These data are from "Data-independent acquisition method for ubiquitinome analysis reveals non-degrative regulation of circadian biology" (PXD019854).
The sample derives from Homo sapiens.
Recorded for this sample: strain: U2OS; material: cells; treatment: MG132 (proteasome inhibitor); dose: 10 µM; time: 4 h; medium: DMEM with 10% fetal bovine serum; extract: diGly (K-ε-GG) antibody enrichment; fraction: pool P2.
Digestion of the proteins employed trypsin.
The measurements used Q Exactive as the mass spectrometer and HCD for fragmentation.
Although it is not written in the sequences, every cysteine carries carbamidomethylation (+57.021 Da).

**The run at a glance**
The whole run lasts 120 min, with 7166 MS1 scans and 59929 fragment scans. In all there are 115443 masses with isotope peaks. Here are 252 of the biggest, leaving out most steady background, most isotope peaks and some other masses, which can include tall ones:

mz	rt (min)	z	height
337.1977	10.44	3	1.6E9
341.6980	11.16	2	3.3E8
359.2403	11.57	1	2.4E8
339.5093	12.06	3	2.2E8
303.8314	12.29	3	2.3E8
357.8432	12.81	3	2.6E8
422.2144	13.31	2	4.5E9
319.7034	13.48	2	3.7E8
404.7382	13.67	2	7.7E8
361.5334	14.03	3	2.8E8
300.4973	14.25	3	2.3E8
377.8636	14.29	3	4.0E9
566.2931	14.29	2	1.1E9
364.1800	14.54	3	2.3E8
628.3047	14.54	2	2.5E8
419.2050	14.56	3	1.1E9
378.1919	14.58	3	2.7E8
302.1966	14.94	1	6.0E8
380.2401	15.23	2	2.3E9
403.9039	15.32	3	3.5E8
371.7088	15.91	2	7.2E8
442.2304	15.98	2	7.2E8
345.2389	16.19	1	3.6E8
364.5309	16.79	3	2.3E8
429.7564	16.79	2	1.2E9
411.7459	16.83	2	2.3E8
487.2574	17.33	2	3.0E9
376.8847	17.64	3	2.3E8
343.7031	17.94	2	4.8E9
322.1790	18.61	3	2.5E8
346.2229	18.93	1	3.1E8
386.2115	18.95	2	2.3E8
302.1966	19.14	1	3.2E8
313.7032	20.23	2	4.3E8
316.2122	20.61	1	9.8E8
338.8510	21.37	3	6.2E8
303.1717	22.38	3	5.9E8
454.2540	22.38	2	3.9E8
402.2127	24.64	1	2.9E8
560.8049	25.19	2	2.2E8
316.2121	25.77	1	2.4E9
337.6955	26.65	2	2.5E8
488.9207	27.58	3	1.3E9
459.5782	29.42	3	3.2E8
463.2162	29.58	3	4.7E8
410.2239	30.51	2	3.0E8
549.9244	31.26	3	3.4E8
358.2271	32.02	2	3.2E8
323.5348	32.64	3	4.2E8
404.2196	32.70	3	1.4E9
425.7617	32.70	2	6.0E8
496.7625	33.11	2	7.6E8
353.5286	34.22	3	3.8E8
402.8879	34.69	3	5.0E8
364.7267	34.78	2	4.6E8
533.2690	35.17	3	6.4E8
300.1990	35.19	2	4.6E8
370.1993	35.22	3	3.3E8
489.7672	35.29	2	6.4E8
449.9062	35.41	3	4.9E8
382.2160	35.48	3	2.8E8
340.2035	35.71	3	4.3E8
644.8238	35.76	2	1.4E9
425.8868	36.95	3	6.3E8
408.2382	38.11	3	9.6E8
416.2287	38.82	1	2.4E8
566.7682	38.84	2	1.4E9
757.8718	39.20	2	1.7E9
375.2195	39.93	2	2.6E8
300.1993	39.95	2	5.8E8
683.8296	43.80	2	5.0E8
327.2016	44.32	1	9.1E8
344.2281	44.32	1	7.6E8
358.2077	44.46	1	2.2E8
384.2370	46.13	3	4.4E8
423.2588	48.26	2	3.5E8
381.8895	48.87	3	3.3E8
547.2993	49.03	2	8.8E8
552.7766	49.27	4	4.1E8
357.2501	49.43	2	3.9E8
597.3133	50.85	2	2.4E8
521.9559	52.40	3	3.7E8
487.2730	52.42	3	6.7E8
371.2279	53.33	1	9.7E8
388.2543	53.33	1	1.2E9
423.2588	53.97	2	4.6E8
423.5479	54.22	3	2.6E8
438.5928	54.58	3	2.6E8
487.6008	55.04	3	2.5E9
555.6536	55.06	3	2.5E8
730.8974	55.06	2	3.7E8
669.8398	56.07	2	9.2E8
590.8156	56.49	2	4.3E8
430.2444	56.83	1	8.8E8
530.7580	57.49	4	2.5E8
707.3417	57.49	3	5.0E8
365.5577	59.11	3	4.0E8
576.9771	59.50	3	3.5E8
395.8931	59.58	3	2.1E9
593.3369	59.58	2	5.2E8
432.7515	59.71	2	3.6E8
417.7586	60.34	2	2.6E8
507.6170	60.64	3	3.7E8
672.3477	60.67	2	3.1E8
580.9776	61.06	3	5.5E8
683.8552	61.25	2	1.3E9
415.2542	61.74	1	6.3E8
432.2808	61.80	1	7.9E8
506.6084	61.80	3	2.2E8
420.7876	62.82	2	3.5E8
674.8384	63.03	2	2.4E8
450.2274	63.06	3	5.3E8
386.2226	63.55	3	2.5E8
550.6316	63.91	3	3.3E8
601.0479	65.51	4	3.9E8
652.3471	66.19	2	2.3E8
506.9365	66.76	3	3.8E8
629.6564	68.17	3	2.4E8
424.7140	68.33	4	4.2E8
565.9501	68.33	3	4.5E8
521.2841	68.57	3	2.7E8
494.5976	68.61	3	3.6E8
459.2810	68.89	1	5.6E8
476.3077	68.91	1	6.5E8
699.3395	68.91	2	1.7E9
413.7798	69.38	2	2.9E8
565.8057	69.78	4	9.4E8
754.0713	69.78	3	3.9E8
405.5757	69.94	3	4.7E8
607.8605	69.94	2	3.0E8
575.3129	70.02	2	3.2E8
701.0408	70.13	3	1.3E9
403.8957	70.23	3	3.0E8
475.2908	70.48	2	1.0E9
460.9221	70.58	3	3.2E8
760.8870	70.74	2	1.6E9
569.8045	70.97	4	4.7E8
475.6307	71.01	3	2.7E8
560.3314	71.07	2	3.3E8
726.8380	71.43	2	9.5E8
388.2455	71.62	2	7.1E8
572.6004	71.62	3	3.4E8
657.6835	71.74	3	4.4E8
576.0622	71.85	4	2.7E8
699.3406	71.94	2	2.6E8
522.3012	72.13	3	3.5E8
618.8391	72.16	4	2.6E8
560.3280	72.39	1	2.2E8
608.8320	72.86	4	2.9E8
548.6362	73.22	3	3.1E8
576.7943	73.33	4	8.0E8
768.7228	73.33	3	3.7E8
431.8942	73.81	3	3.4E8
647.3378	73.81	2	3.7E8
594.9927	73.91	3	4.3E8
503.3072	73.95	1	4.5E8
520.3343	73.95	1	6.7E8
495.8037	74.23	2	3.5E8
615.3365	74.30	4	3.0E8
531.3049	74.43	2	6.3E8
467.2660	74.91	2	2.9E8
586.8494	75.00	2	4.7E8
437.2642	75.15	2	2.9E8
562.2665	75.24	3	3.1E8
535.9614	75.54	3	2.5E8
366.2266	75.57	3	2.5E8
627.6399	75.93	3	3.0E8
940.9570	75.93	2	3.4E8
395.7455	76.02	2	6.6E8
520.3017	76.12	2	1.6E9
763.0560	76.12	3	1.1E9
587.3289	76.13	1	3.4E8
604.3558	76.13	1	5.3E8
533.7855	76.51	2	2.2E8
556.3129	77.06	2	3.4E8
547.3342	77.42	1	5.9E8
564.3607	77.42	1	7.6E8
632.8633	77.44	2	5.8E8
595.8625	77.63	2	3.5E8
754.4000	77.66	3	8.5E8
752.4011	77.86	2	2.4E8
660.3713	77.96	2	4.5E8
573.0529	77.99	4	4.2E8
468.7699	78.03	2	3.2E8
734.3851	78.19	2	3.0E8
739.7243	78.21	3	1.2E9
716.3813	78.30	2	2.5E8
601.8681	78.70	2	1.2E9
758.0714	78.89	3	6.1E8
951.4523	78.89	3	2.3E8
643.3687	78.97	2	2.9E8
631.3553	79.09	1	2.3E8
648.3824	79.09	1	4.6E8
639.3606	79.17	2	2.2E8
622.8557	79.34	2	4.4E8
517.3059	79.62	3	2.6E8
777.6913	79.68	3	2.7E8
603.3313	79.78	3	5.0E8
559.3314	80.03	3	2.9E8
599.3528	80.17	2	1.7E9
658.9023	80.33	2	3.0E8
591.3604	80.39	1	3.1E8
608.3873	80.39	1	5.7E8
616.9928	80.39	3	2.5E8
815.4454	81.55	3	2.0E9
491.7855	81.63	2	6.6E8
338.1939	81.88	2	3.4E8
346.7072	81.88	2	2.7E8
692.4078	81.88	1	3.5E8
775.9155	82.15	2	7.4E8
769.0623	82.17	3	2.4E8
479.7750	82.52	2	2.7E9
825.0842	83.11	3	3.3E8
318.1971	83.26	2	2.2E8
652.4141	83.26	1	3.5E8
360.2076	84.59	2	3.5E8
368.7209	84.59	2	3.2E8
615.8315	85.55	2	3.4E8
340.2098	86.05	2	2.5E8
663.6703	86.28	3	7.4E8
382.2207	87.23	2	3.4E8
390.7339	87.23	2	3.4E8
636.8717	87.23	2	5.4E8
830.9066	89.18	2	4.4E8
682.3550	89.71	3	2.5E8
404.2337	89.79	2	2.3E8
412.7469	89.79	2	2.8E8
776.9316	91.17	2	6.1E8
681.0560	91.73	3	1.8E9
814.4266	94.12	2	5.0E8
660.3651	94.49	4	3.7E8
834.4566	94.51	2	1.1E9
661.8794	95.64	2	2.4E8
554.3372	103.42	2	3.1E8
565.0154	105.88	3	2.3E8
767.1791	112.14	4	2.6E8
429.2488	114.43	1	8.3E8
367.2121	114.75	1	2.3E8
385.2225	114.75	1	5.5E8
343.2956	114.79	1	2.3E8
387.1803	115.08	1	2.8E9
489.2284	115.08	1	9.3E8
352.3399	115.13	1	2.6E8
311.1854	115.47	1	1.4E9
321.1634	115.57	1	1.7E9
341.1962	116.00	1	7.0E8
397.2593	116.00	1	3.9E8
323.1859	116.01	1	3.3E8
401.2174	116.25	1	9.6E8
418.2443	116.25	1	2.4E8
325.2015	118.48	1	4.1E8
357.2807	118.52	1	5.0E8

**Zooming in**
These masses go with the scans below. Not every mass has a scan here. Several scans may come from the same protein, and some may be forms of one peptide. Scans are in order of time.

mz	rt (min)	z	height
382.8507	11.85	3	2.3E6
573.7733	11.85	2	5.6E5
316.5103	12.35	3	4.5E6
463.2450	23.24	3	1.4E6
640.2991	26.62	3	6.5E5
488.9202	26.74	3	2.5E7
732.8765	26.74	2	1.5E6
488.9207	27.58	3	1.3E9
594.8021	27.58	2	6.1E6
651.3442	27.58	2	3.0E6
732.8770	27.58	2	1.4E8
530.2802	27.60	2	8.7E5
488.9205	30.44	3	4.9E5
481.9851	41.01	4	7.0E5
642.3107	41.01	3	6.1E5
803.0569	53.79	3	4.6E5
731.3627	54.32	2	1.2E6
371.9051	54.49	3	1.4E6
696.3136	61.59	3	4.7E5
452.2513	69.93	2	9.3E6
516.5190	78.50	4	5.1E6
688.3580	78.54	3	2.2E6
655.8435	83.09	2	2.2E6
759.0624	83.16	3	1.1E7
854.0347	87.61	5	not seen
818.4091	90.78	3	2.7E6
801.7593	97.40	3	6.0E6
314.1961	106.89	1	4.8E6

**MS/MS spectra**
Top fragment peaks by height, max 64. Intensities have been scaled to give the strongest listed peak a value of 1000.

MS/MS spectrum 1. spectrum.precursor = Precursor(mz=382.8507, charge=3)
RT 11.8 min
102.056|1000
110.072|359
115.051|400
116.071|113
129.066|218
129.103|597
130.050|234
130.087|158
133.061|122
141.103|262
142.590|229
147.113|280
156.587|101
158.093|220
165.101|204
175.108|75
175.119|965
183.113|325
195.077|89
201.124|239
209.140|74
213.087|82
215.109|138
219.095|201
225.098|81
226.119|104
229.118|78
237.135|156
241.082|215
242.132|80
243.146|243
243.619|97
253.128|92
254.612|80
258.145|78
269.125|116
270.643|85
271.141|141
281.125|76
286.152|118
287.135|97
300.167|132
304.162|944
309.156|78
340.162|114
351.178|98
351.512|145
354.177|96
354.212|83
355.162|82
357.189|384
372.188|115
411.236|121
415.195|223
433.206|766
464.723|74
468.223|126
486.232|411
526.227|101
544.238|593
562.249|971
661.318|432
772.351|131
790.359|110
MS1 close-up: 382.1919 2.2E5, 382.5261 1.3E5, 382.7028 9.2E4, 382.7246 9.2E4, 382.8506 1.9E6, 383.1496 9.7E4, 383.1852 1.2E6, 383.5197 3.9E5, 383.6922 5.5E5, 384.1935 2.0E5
Rank 1: NK[GG]EVEEER
Reliability: 99%
Peak identities: 102.056 imm(E); 562.249 y4; 175.119 y1; 304.162 y2; 433.206 y3; 544.238 y4-H2O; 661.318 y5; 486.232 b3; 357.189 b2; 201.124 internal EV-CO; 415.195 y3-H2O; 158.093 y1-NH3; 772.351 y6-H2O; 468.223 b3-H2O; 286.152 y2-H2O; 372.188 internal K[GG]E; 340.162 b2-NH3; 790.359 y6; 287.135 y2-NH3; 243.619 b3^2+; 354.177 internal K[GG]E-H2O; 229.118 internal EV

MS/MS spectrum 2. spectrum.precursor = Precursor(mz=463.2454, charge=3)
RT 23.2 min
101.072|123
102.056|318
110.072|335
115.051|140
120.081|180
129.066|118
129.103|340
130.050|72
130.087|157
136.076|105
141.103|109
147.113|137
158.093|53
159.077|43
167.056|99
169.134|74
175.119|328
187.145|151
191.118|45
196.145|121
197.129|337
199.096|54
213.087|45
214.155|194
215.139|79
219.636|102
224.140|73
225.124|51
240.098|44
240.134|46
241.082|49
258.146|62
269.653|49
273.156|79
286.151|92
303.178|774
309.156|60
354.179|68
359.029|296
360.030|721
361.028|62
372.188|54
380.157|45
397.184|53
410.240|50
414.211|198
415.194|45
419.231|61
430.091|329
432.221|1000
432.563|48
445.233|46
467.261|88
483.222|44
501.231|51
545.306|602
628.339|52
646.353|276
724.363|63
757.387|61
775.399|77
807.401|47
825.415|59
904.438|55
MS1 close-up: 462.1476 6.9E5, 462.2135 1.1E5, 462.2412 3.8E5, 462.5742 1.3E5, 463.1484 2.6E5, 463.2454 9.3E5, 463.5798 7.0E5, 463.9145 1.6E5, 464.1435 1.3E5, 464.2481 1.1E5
Rank 1: QIK[GG]EETLEQR
Reliability: 99%
Peak identities: 432.221 y3; 303.178 y2; 545.306 y4; 197.129 internal TL-H2O; 175.119 y1; 102.056 imm(E); 646.353 y5; 414.211 y3-H2O; 214.155 a2; 187.145 internal TL-CO; 101.072 a1; 286.151 y2-NH3; 467.261 b3-NH3; 273.156 y4^2+; 215.139 internal TL; 775.399 y6; 224.140 b2-H2O; 354.179 internal K[GG]E-H2O; 724.363 b5-H2O; 757.387 y6-H2O; 825.415 b6-H2O; 904.438 y7; 372.188 internal K[GG]E; 158.093 y1-NH3; 628.339 y5-H2O; 501.231 internal K[GG]EE; 225.124 b2-NH3; 415.194 y3-NH3; 483.222 internal K[GG]EE-H2O

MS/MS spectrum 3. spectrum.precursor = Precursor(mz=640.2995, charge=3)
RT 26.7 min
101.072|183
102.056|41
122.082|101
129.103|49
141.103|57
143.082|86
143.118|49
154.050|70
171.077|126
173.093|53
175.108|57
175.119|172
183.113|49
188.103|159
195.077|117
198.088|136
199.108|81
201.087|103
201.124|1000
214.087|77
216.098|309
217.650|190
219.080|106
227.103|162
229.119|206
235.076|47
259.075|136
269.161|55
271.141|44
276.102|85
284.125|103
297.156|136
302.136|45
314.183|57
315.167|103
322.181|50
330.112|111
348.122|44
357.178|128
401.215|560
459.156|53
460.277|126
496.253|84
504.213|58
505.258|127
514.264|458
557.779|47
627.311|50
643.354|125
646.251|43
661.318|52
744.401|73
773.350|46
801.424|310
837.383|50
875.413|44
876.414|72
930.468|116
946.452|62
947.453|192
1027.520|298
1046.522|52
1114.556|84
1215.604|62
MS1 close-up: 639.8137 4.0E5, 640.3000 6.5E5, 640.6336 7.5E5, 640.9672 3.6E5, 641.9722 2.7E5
Rank 1: DIQM[Oxidation]AETSPEGTK[GG]PER
Reliability: 99%
Peak identities: 201.124 a2; 401.215 y3; 514.264 y8^2+; 801.424 y6; 1027.520 y8; 229.119 b2; 101.072 imm(Q); 175.119 y1; 227.103 internal PE; 357.178 b3; 505.258 y8-H2O^2+; 643.354 y4; 930.468 y7; 330.112 internal M[Oxidation]AE-H2O; 219.080 internal M[Oxidation]A; 201.087 internal AE; 284.125 internal PEG; 276.102 internal QM[Oxidation]; 1114.556 y9; 199.108 internal PE-CO; 744.401 y5; 1215.604 y10; 504.213 b4; 173.093 internal AE-CO; 322.181 y4^2+; 837.383 y14-NH3^2+; 627.311 internal PEGTK[GG]; 557.779 y9^2+; 773.350 y13-NH3^2+; 302.136 internal AET; 348.122 internal M[Oxidation]AE; 102.056 imm(E)

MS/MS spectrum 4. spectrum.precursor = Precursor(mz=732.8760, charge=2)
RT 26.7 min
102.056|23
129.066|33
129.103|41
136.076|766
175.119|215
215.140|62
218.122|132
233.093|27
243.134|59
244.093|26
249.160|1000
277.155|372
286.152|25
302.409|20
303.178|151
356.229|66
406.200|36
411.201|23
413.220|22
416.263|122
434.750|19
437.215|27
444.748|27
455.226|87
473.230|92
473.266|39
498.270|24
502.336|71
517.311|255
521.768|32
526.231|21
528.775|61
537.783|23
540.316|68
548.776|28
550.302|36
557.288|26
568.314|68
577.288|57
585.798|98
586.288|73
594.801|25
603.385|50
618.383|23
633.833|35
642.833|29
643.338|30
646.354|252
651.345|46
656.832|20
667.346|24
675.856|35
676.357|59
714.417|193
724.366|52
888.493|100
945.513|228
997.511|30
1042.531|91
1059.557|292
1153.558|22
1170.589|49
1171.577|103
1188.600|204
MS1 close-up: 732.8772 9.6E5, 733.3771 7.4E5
Rank 1: YLENGK[GG]ETLQR
Reliability: 99%
Peak identities: 249.160 a2; 136.076 imm(Y); 277.155 b2; 1059.557 y8; 517.311 y4; 646.354 y5; 945.513 y7; 175.119 y1; 1188.600 y9; 303.178 y2; 416.263 y3; 1171.577 y9-NH3; 888.493 y6; 585.798 y9-H2O^2+; 1042.531 y8-NH3; 586.288 y9-NH3^2+; 215.140 internal TL; 243.134 internal LE; 724.366 p-NH3^2+; 1170.589 y9-H2O; 651.345 y10^2+; 406.200 b3; 521.768 y8-NH3^2+; 643.338 y10-NH3^2+ isotope; 642.833 y10-NH3^2+; 444.748 y6^2+; 244.093 internal EN; 594.801 y9^2+; 286.152 y2-NH3; 102.056 imm(E)

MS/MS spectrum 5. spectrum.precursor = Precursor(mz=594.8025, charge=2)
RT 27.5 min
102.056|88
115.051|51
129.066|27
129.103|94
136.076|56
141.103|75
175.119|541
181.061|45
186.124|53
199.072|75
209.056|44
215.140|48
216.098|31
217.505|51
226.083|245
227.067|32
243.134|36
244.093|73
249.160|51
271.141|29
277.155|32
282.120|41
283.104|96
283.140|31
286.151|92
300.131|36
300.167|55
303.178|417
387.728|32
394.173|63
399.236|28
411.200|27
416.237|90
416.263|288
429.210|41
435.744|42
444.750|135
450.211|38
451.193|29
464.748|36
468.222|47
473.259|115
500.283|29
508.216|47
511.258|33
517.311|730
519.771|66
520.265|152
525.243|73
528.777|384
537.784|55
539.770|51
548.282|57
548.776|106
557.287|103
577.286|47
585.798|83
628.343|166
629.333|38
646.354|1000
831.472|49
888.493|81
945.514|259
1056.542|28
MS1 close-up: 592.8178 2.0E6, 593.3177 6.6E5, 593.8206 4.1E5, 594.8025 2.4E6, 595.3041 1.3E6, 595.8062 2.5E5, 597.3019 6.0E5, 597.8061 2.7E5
Relative to scan 4, the neutral mass is about 276.15 Da lighter. Recurring here: scan 4's y1, y2, y3, y4, y5, y6, y6^2+ and y7.
Rank 1: ENGK[GG]ETLQR
Reliability: 99%
Peak identities: 646.354 y5; 517.311 y4; 175.119 y1; 303.178 y2; 416.263 y3; 945.514 y7; 226.083 b2-H2O; 628.343 y5-H2O; 444.750 y6^2+; 473.259 y7^2+; 283.104 b3-H2O; 286.151 y2-NH3; 102.056 a1; 585.798 p-H2O^2+; 888.493 y6; 244.093 b2; 525.243 b4-H2O; 300.167 internal GK[GG]; 215.140 internal TL; 435.744 y6-H2O^2+; 429.210 internal GK[GG]E; 629.333 y5-NH3; 464.748 y7-NH3^2+; 227.067 b2-NH3; 216.098 a2; 500.283 y4-NH3; 399.236 y3-NH3; 411.200 internal GK[GG]E-H2O

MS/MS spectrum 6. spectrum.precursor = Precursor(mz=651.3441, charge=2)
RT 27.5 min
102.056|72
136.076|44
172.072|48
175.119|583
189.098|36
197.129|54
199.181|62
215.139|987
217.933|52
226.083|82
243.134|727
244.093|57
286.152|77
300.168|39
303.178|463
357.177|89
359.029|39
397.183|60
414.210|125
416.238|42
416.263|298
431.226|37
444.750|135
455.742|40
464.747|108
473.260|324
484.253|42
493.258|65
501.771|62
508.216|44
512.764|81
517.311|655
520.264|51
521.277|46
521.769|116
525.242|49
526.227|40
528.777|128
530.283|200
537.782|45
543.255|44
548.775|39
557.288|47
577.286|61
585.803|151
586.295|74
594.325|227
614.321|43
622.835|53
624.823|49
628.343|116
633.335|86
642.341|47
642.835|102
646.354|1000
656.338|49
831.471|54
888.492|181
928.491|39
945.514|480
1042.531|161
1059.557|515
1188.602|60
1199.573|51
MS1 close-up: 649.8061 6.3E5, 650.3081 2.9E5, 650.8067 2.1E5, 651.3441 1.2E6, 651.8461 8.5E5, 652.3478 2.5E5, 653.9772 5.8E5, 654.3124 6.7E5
Against scan 5, the neutral mass is about 113.08 Da heavier. The two peak together, so the shorter may have broken off the longer in the ion source. Recurring here: that scan's y2, y3, y4, y5, y6, y6^2+, y7 and y7^2+. Moved by the same mass: that scan's b2 to 357.177 (b3 here).
Rank 1: LENGK[GG]ETLQR
Reliability: 99%
Peak identities: 646.354 y5; 215.139 a2; 243.134 b2; 517.311 y4; 175.119 y1; 1059.557 y8; 945.514 y7; 303.178 y2; 473.260 y7^2+; 416.263 y3; 530.283 y8^2+; 888.492 y6; 1042.531 y8-NH3; 585.803 y9-H2O^2+; 444.750 y6^2+; 414.210 internal NGK[GG]; 521.769 y8-NH3^2+; 628.343 y5-H2O; 464.747 y7-NH3^2+; 642.835 p-NH3^2+; 357.177 b3; 226.083 internal EN-H2O; 286.152 y2-NH3; 586.295 y9-NH3^2+; 102.056 imm(E); 1188.602 y9; 244.093 internal EN; 656.338 b5; 172.072 internal NG; 642.341 p-H2O^2+; 521.277 y8-H2O^2+; 543.255 internal ENGK[GG]; 928.491 y7-NH3; 300.168 internal GK[GG]

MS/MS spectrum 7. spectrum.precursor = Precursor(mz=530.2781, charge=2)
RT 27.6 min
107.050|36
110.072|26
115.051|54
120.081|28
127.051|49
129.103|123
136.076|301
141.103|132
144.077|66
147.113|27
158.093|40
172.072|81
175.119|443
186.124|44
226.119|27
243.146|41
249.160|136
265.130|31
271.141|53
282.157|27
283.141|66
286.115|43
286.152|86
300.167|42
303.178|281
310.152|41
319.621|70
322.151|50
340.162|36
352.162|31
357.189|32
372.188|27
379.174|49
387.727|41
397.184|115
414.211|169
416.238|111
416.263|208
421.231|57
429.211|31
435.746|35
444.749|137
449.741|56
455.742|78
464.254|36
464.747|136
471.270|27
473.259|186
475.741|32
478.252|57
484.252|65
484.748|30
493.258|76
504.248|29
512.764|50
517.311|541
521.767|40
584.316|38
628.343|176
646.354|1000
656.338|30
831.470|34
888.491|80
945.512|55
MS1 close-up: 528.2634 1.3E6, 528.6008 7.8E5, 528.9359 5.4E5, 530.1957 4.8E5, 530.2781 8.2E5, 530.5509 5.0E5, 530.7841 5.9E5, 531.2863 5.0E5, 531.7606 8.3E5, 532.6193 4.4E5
Relative to scan 5, this peptide measures about 129.05 Da lighter. The two peak together, so the shorter may have broken off the longer in the ion source. Shared peaks include scan 5's y2, y3, y4, y5, y6, y6^2+, y7 and y7^2+.
Rank 1: NGK[GG]ETLQR
Reliability: 90%
Peak identities: 646.354 y5; 517.311 y4; 175.119 y1; 303.178 y2; 416.263 y3; 473.259 y7^2+; 628.343 y5-H2O; 414.211 b3; 444.749 y6^2+; 464.747 y7-NH3^2+; 397.184 b3-NH3; 286.152 y2-NH3; 172.072 b2; 888.491 y6; 144.077 a2; 945.512 y7; 300.167 internal GK[GG]; 158.093 y1-NH3; 521.767 p-NH3^2+; 464.254 y7-H2O^2+; 435.746 y6-H2O^2+; 429.211 internal GK[GG]E; 372.188 internal K[GG]E

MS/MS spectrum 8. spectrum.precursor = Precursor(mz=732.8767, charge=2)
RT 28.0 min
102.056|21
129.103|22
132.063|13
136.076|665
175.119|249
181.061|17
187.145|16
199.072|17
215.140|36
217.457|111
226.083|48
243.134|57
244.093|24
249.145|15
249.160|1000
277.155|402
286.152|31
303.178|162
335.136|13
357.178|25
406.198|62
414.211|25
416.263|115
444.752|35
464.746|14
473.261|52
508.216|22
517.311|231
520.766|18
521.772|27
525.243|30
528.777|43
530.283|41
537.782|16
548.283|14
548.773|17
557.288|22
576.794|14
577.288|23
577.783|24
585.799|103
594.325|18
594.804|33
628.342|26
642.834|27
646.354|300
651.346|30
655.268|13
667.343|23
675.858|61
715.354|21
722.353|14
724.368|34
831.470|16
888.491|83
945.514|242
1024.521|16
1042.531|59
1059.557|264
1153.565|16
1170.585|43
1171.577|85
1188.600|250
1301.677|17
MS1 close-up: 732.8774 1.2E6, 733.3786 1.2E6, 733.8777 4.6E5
The same precursor as scan 4. Shared peaks include scan 4's y5, y6, y6^2+, y7, y8, y9, y9^2+ and y10^2+.
Rank 1: YLENGK[GG]ETLQR
Reliability: 99%
Peak identities: 249.160 a2; 136.076 imm(Y); 277.155 b2; 646.354 y5; 1059.557 y8; 1188.600 y9; 175.119 y1; 945.514 y7; 517.311 y4; 303.178 y2; 416.263 y3; 585.799 y9-H2O^2+; 1171.577 y9-NH3; 888.491 y6; 406.198 b3; 1042.531 y8-NH3; 243.134 internal LE; 473.261 y7^2+; 226.083 internal EN-H2O; 1170.585 y9-H2O; 530.283 y8^2+; 215.140 internal TL; 444.752 y6^2+; 724.368 p-NH3^2+; 594.804 y9^2+; 286.152 y2-NH3; 651.346 y10^2+; 521.772 y8-NH3^2+; 642.834 y10-NH3^2+; 628.342 y5-H2O; 357.178 internal LEN; 414.211 internal NGK[GG]; 244.093 internal EN; 102.056 imm(E); 1301.677 y10; 187.145 internal TL-CO; 464.746 y7-NH3^2+

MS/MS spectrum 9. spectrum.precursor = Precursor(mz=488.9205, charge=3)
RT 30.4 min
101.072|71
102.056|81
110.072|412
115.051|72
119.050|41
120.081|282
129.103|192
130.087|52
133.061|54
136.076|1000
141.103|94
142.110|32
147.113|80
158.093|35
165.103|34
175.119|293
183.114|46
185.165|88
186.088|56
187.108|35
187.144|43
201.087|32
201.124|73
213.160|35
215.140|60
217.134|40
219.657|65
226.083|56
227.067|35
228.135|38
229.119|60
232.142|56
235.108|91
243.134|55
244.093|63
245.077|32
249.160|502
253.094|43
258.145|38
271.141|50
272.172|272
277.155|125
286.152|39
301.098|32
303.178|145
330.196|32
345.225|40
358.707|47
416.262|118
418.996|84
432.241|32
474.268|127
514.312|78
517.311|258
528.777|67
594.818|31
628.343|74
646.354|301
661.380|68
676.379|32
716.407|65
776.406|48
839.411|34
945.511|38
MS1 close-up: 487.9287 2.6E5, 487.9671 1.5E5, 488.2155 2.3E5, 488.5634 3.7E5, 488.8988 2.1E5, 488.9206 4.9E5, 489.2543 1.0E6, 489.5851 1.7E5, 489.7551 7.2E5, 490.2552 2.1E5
The same neutral mass as scan 8, at another charge, but 2 min later. Recurring here: that scan's b2, y1, y2, y3, y4, y5 and y7.
Rank 1: YLENGK[GG]ETLQR
Reliability: 99%
Peak identities: 136.076 imm(Y); 249.160 a2; 646.354 y5; 175.119 y1; 517.311 y4; 303.178 y2; 277.155 b2; 416.262 y3; 102.056 imm(E); 628.343 y5-H2O; 101.072 imm(Q); 244.093 internal EN; 215.140 internal TL; 226.083 internal EN-H2O; 243.134 internal LE; 187.144 internal TL-CO; 286.152 y2-NH3; 945.511 y7; 158.093 y1-NH3

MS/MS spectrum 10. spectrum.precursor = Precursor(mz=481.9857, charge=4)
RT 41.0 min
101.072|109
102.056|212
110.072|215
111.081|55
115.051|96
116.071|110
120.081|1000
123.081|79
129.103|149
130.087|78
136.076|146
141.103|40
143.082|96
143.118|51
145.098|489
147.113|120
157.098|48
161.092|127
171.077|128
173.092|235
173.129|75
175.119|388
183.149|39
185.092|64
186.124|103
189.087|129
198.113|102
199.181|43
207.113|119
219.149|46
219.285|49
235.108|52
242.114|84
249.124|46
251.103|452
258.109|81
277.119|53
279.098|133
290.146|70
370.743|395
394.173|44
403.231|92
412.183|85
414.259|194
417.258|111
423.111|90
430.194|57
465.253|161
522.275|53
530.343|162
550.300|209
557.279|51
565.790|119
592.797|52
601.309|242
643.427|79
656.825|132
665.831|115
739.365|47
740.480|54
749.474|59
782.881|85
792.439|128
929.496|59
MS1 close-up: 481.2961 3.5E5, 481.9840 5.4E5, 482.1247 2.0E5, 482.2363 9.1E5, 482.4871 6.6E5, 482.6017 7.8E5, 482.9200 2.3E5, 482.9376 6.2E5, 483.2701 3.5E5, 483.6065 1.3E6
Rank 1: TASTSFEASNHK[GG]FLDR
Reliability: 99%
Peak identities: 120.081 imm(F); 145.098 a2; 175.119 y1; 601.309 y9^2+; 173.092 b2; 110.072 imm(H); 102.056 imm(E); 550.300 y4; 465.253 y6^2+; 656.825 y10-H2O^2+; 189.087 internal ST; 171.077 internal ST-H2O; 792.439 y5; 161.092 internal ST-CO; 565.790 y8^2+; 207.113 internal SF-CO; 665.831 y10^2+; 403.231 y3; 782.881 y12^2+; 242.114 b3-H2O; 290.146 y2; 929.496 y6; 430.194 b5-H2O; 277.119 internal FE; 522.275 y7^2+; 235.108 internal SF; 592.797 y9-NH3^2+; 557.279 y8-NH3^2+; 739.365 y11^2+; 249.124 internal FE-CO

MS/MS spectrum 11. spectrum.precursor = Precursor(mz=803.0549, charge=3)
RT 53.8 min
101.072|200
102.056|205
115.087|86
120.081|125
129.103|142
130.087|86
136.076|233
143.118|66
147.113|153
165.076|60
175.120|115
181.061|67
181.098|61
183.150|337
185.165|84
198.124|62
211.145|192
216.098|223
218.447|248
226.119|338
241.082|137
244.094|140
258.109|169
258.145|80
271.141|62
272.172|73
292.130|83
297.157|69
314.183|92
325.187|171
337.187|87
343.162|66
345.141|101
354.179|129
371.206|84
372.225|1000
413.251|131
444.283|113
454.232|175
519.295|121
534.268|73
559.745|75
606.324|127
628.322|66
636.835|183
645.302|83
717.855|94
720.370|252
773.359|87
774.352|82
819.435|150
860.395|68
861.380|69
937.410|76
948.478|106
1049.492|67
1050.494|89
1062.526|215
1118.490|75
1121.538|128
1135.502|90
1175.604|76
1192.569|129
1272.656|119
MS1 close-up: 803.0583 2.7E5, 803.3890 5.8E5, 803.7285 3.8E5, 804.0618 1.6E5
Rank 1: QK[GG]YQESQEPLNEVNSFPQK
Reliability: 99%
Peak identities: 372.225 y3; 226.119 internal PQ; 183.150 internal PL-CO; 720.370 y6; 136.076 imm(Y); 216.098 internal SQ; 1062.526 y9; 102.056 imm(E); 101.072 a1; 211.145 internal PL; 636.835 y11^2+; 454.232 internal EPLN; 325.187 internal PLN; 258.109 internal QE; 147.113 y1; 819.435 y7; 129.103 y1-H2O; 244.094 internal NE; 354.179 b2-NH3; 606.324 y5; 120.081 imm(F); 519.295 y4; 1272.656 y11; 948.478 y8; 345.141 internal QES; 1135.502 b8; 773.359 b5-H2O; 130.087 y1-NH3; 371.206 b2; 292.130 internal YQ; 645.302 b4-NH3; 774.352 b5-NH3; 258.145 y2-NH3; 1175.604 y10; 559.745 b8-NH3^2+; 1118.490 b8-NH3; 534.268 b3; 861.380 b6-NH3; 860.395 b6-H2O; 343.162 internal NEV; 628.322 y11-NH3^2+; 198.124 internal PQ-CO

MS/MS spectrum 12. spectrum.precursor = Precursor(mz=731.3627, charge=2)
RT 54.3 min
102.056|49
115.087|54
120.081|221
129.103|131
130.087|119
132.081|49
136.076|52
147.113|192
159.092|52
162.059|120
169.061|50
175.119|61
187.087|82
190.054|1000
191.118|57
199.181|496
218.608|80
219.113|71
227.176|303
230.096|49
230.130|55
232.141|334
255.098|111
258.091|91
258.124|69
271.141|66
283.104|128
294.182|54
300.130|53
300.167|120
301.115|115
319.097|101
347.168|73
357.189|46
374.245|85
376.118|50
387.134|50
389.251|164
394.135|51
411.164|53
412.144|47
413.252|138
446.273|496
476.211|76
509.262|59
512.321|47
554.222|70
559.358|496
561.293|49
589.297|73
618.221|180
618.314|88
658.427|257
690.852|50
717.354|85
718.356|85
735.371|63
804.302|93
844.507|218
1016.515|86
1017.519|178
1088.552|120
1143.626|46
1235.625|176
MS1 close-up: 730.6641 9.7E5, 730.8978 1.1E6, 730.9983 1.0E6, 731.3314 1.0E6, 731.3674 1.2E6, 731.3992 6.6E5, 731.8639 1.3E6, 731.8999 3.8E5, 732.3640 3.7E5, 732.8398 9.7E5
Rank 1: [Acetyl]-M[Oxidation]EGNQWVLGK[GG]K
Reliability: 99%
Peak identities: 190.054 b1; 559.358 y4; 446.273 y3; 658.427 y5; 844.507 y6; 147.113 y1; 618.221 b5; 389.251 y2; 413.252 internal LGK[GG]; 129.103 y1-H2O; 283.104 internal EGN-H2O; 300.167 internal GK[GG]; 162.059 a1; 130.087 y1-NH3; 301.115 internal EGN; 255.098 b2-CH4SO; 319.097 b2; 804.302 b6; 554.222 b5-CH4SO; 300.130 internal GNQ; 159.092 imm(W); 376.118 b3; 102.056 imm(E); 512.321 internal VLGK[GG]; 1143.626 y9

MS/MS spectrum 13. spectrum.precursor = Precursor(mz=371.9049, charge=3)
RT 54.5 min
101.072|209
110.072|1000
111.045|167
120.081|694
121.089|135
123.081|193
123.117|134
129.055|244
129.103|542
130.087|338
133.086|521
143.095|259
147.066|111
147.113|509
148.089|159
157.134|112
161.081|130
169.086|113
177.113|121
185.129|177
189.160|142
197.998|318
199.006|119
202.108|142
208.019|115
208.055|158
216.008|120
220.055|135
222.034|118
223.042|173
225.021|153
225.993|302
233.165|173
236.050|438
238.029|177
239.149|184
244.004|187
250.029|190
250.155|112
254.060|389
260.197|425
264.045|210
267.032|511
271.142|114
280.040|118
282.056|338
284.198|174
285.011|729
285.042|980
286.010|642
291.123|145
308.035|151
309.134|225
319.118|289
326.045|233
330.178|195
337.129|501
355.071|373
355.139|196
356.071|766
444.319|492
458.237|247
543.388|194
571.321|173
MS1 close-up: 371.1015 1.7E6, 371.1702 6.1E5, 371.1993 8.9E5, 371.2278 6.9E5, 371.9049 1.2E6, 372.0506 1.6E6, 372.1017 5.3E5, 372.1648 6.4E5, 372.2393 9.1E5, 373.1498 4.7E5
Rank 1: SK[GG]QLVALLK
Reliability: 90%
Peak identities: 129.103 y1-H2O; 147.113 y1; 444.319 y4; 260.197 y2; 130.087 y1-NH3; 458.237 b3; 101.072 imm(Q); 330.178 b2; 543.388 y5; 571.321 b4

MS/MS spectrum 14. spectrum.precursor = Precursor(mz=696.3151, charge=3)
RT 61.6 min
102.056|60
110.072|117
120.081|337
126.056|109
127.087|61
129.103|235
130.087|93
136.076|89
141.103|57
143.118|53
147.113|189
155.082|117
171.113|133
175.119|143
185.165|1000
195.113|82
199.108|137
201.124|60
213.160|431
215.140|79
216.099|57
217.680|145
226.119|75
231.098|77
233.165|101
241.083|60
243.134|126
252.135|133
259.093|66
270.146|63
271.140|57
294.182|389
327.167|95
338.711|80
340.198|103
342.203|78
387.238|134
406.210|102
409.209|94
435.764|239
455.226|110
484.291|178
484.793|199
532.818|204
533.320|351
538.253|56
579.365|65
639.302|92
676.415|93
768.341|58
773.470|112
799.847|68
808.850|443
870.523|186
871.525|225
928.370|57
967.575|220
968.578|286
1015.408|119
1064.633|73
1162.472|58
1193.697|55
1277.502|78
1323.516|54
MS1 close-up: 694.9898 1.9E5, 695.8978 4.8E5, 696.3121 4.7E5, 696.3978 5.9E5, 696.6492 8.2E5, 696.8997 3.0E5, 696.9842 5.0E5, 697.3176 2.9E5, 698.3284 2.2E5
Rank 1: VLEEPK[GG]DFSCETEDFK
Reliability: 99%
Peak identities: 185.165 a2; 808.850 y12^2+; 213.160 b2; 294.182 y2; 120.081 imm(F); 129.103 y1-H2O; 147.113 y1; 1015.408 y8; 455.226 internal PK[GG]D; 409.209 y3; 130.087 y1-NH3; 639.302 y5; 1277.502 y10; 342.203 b3; 799.847 y12-H2O^2+; 102.056 imm(E); 1162.472 y9; 768.341 y6; 928.370 y7; 538.253 y4
Likely interfering peptide: TPAGPPPPPPPPLR [z=2] - 175.119 y1; 199.108 b2; 270.146 b3; 327.167 b4; 579.365 y5; 676.415 y6; 773.470 y7; 870.523 y8; 967.575 y9; 1064.633 y10

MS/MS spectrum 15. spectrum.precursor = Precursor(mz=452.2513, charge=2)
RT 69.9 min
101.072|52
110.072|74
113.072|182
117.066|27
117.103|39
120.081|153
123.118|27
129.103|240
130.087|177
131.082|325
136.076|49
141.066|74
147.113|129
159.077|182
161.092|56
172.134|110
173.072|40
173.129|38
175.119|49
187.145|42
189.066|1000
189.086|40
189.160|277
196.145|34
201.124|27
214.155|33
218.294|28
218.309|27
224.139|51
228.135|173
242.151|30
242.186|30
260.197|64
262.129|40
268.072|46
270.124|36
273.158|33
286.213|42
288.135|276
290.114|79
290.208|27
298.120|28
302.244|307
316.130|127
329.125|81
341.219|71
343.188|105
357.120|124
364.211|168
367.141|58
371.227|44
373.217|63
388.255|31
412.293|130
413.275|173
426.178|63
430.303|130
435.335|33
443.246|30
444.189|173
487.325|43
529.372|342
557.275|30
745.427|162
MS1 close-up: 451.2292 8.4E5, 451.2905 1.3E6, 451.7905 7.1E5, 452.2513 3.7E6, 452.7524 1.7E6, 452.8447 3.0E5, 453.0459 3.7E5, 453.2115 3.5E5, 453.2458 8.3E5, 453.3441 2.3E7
Rank 1: unidentified

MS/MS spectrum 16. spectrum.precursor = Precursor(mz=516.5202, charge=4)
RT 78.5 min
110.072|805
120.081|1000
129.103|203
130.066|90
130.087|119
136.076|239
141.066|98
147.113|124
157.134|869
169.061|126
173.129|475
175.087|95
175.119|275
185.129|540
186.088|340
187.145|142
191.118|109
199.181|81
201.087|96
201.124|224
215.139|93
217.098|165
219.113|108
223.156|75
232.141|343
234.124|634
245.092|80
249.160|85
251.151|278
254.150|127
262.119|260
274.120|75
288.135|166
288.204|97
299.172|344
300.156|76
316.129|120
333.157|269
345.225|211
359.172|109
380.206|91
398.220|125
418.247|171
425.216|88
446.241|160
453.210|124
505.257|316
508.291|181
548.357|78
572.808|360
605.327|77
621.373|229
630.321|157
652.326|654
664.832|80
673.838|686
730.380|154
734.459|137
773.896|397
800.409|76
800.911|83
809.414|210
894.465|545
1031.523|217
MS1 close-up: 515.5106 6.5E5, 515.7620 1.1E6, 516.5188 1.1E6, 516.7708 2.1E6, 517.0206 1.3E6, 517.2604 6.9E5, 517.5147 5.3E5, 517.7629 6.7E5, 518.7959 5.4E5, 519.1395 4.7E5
Rank 1: LANFASLSDLHK[GG]FCLGR
Reliability: 99%
Peak identities: 120.081 imm(F); 157.134 a2; 110.072 imm(H); 673.838 y10^2+; 652.326 y5; 234.124 internal NF-CO; 894.465 y6; 185.129 b2; 173.129 internal SL-CO; 773.896 y12^2+; 572.808 y8^2+; 299.172 b3; 232.141 y2; 186.088 internal AN; 505.257 y4; 251.151 internal LH; 175.119 y1; 333.157 internal ANF; 262.119 internal NF; 201.124 internal SL; 1031.523 y7; 345.225 y3; 809.414 y13^2+; 418.247 a4; 446.241 b4; 630.321 y9^2+; 730.380 y11^2+; 453.210 internal SDLH; 191.118 internal FA-CO; 219.113 internal FA; 380.206 internal HK[GG]; 800.911 y13-H2O^2+ isotope; 664.832 y10-H2O^2+; 800.409 y13-H2O^2+; 223.156 internal LH-CO

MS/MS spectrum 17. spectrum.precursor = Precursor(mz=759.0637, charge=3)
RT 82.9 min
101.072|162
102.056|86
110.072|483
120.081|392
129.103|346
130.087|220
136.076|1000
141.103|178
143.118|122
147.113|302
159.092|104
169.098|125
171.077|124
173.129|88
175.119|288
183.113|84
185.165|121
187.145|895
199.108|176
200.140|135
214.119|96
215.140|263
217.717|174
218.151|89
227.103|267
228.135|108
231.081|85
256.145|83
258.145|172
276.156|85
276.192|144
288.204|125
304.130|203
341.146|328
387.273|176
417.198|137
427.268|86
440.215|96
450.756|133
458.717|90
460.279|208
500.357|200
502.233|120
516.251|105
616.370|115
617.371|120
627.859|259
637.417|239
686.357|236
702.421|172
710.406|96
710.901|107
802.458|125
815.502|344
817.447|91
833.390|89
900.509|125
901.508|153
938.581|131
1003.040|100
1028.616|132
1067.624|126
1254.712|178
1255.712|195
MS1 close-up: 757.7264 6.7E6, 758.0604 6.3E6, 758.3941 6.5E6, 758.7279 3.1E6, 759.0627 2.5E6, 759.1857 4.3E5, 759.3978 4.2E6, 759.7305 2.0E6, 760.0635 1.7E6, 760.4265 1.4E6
Rank 1: APSM[Oxidation]LGLM[Oxidation]TSPENVLK[GG]ALEK
Reliability: 99%
Peak identities: 129.103 y1-H2O; 815.502 y6; 341.146 internal PEN; 147.113 y1; 627.859 y10^2+; 686.357 b7; 130.087 y1-NH3; 460.279 y4; 1255.712 y10 isotope; 1254.712 y10; 141.103 a2; 258.145 y2-H2O; 702.421 y5; 1028.616 y8; 169.098 b2; 502.233 internal PSM[Oxidation]LG; 228.135 a3; 516.251 b5; 440.215 internal PENV; 833.390 b8; 427.268 internal LK[GG]A; 102.056 imm(E); 276.156 y2

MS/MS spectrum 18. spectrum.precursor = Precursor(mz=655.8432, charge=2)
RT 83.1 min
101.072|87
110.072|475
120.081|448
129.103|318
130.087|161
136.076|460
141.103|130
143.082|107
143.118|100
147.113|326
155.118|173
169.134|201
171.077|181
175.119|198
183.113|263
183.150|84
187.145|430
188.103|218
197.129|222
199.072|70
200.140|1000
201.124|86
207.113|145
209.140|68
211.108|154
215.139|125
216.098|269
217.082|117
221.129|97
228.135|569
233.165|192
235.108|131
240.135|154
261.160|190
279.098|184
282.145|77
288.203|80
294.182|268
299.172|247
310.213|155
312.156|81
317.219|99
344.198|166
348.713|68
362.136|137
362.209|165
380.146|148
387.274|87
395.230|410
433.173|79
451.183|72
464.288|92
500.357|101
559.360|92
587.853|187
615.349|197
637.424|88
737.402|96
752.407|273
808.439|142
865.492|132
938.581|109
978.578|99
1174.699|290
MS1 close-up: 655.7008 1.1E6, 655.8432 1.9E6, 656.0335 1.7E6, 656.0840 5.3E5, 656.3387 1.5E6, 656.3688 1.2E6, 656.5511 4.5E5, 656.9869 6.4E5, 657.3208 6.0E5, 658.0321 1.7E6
Rank 1: NTSSIASWFGLK
Reliability: 99%
Peak identities: 120.081 imm(F); 147.113 y1; 129.103 y1-H2O; 216.098 b2; 188.103 a2; 130.087 y1-NH3; 808.439 y7; 317.219 y3; 737.402 y6; 464.288 y4; 199.072 b2-NH3

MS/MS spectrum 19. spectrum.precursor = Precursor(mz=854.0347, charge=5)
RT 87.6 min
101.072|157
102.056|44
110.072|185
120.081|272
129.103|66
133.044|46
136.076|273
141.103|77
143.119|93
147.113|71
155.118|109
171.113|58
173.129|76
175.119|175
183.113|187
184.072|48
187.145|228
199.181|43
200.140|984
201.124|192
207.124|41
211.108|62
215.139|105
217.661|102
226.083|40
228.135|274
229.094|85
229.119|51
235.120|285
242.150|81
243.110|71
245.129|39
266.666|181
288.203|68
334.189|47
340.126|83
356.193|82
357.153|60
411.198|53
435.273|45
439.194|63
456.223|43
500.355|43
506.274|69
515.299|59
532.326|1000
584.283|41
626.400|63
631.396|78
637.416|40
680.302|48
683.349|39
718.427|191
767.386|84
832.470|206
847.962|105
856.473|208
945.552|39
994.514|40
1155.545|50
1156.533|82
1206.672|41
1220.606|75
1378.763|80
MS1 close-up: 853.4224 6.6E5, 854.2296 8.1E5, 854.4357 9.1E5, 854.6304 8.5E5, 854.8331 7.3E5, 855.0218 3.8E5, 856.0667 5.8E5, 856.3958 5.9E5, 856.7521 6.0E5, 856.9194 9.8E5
Rank 1: NIQNNVSCYLEGK[GG]QIHGEQLDPHVTAFNLNSVPFIR
Reliability: 90%
Peak identities: 532.326 y4; 200.140 a2; 235.120 internal PH; 228.135 b2; 136.076 imm(Y); 120.081 imm(F); 856.473 y15^2+; 832.470 y7; 201.124 internal VT; 718.427 y6; 183.113 internal VT-H2O; 110.072 imm(H); 266.666 y4^2+; 175.119 y1; 101.072 imm(Q); 847.962 y15-NH3^2+; 229.094 internal NN; 356.193 b3; 242.150 internal IQ; 1378.763 y12; 631.396 y5; 173.129 internal VT-CO; 243.110 internal QN; 506.274 internal PHVTA; 288.203 y2; 211.108 b2-NH3; 357.153 internal QNN; 515.299 y4-NH3; 229.119 internal LD; 1155.545 b19-NH3^2+; 334.189 internal PHV; 133.044 imm(C(cam)); 435.273 y3; 102.056 imm(E); 456.223 internal QNNV; 207.124 internal PH-CO; 584.283 b5; 1206.672 y10; 683.349 b6; 245.129 internal PF; 945.552 y8

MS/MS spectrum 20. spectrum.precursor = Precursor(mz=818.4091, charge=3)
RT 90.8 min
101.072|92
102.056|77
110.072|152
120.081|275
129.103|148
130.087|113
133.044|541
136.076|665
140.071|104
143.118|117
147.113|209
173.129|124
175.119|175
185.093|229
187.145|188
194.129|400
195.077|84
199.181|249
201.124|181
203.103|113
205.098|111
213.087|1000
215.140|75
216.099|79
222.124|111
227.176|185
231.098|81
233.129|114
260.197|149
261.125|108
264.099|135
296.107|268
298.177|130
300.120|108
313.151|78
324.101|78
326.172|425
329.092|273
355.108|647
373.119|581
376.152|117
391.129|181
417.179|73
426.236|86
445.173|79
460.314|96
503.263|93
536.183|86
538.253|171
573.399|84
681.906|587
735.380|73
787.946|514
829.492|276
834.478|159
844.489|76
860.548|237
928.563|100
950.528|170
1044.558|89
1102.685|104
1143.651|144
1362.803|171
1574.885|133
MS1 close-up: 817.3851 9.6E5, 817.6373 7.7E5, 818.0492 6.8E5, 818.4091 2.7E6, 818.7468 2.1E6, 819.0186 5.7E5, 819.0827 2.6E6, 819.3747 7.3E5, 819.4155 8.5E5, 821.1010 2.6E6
Rank 1: ETCYPDIPDPYK[GG]SSILSLIK
Reliability: 90%
Peak identities: 213.087 b2-H2O; 136.076 imm(Y); 681.906 y11^2+; 373.119 b3-H2O; 133.044 imm(C(cam)); 787.946 y13^2+; 326.172 internal PDI; 296.107 internal CY-CO; 199.181 internal IL-CO; 860.548 y8; 147.113 y1; 187.145 y3^2+; 227.176 internal IL; 391.129 b3; 201.124 internal SI; 538.253 internal PDIPD; 1362.803 y11; 950.528 y16^2+; 260.197 y2; 129.103 y1-H2O; 1574.885 y13; 173.129 internal SI-CO; 376.152 internal YPD; 233.129 internal YP-CO; 203.103 a2; 130.087 y1-NH3; 261.125 internal YP; 1102.685 y9; 460.314 y4; 503.263 internal PYK[GG]; 536.183 b4-H2O; 573.399 y5; 231.098 b2; 324.101 internal CY; 102.056 a1; 844.489 y14^2+

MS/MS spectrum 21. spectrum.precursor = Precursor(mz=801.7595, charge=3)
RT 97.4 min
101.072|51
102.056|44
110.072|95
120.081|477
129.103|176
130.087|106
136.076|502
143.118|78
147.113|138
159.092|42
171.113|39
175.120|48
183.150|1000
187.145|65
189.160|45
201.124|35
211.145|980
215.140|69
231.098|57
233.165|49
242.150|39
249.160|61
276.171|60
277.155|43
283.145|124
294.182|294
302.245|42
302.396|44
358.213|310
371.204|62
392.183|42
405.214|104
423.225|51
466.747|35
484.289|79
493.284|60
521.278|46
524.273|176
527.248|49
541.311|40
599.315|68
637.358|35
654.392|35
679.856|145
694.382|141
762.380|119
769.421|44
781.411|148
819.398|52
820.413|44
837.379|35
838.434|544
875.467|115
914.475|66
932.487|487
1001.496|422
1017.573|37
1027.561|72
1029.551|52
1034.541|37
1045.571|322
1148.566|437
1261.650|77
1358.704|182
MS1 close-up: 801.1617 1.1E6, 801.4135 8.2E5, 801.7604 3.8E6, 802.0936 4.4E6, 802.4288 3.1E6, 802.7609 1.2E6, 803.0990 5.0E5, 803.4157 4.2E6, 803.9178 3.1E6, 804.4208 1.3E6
Rank 1: K[GG]QLDYLGIPLFYGSGLTEFK
Reliability: 99%
Peak identities: 183.150 internal IP-CO; 211.145 internal IP; 838.434 y8; 136.076 imm(Y); 932.487 b7; 120.081 imm(F); 1148.566 y10; 1001.496 y9; 1045.571 b8; 358.213 internal PLF; 294.182 y2; 1358.704 y12; 524.273 y4; 129.103 y1-H2O; 781.411 y7; 679.856 y12^2+; 694.382 y6; 147.113 y1; 762.380 b5; 875.467 b6; 130.087 y1-NH3; 405.214 y3-H2O; 484.289 b3; 143.118 internal LG-CO; 1261.650 y11; 1027.561 b8-H2O; 215.140 internal LT; 599.315 b4; 914.475 b7-H2O; 187.145 internal LT-CO; 371.204 b2; 276.171 y2-H2O; 231.098 internal TE; 423.225 y3; 101.072 imm(Q); 521.278 internal PLFY; 102.056 imm(E); 277.155 y2-NH3; 392.183 internal LDY; 171.113 internal LG; 242.150 internal QL; 1017.573 a8; 466.747 b7^2+; 637.358 y5

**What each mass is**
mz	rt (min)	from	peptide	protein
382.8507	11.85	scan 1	NK[GG]EVEEER	OSMR
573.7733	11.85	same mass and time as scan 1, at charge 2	NK[GG]EVEEER	OSMR
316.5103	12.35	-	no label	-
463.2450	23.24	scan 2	QIK[GG]EETLEQR	THUMPD2
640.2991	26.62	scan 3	DIQM[Oxidation]AETSPEGTK[GG]PER	MORC2
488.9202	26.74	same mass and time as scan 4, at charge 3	YLENGK[GG]ETLQR	HLA-A (or a close relative)
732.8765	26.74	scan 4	YLENGK[GG]ETLQR	HLA-A (or a close relative)
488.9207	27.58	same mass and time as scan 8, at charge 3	YLENGK[GG]ETLQR	HLA-A (or a close relative)
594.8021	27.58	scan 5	ENGK[GG]ETLQR	HLA-A (or a close relative)
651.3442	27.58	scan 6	LENGK[GG]ETLQR	HLA-A (or a close relative)
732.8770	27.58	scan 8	YLENGK[GG]ETLQR	HLA-A (or a close relative)
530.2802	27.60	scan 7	NGK[GG]ETLQR	HLA-A (or a close relative)
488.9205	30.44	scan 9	YLENGK[GG]ETLQR	HLA-A (or a close relative)
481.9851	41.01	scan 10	TASTSFEASNHK[GG]FLDR	THUMPD2
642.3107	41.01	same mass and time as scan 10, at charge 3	TASTSFEASNHK[GG]FLDR	THUMPD2
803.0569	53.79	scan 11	QK[GG]YQESQEPLNEVNSFPQK	VRK2
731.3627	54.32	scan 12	[Acetyl]-M[Oxidation]EGNQWVLGK[GG]K	VRK2
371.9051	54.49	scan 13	SK[GG]QLVALLK	EPN2
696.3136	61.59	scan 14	VLEEPK[GG]DFSCETEDFK	OSMR
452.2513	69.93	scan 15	no label	-
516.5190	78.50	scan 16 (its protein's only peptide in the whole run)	LANFASLSDLHK[GG]FCLGR	NUDT19 (rests on one peptide)
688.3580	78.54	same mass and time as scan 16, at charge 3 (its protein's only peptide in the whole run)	LANFASLSDLHK[GG]FCLGR	NUDT19 (rests on one peptide)
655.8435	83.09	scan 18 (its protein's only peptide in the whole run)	NTSSIASWFGLK	NCKAP5L (rests on one peptide)
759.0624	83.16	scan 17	APSM[Oxidation]LGLM[Oxidation]TSPENVLK[GG]ALEK	OSMR
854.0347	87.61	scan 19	NIQNNVSCYLEGK[GG]QIHGEQLDPHVTAFNLNSVPFIR	OSMR
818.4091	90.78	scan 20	ETCYPDIPDPYK[GG]SSILSLIK	OSMR
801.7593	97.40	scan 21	K[GG]QLDYLGIPLFYGSGLTEFK	VRK2
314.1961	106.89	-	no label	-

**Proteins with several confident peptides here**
- Scans 1, 14, 17, 19 and 20: 5 peptides of Oncostatin-M-specific receptor subunit beta (OSMR, Q99650). These scans cover residues 172-207, 236-251, 528-535, 768-787 and 880-899 of its 979 residues.
- Scans 2 and 10: 2 peptides of U6 snRNA (guanine-N(2))-methyltransferase THUMPD2 (THUMPD2, Q9BTF0). These scans cover residues 166-175 and 453-468 of its 503 residues.
- Scans 4, 5, 6, 7, 8 and 9: 4 peptides of HLA class I histocompatibility antigen, A alpha chain (HLA-A, P04439). These scans cover residues 195-205 of its 365 residues. Each could also come from a close relative.
- Scans 11, 12 and 21: 3 peptides of Serine/threonine-protein kinase VRK2 (VRK2, Q86Y07). These scans cover residues 24-34, 93-112 and 401-419 of its 508 residues.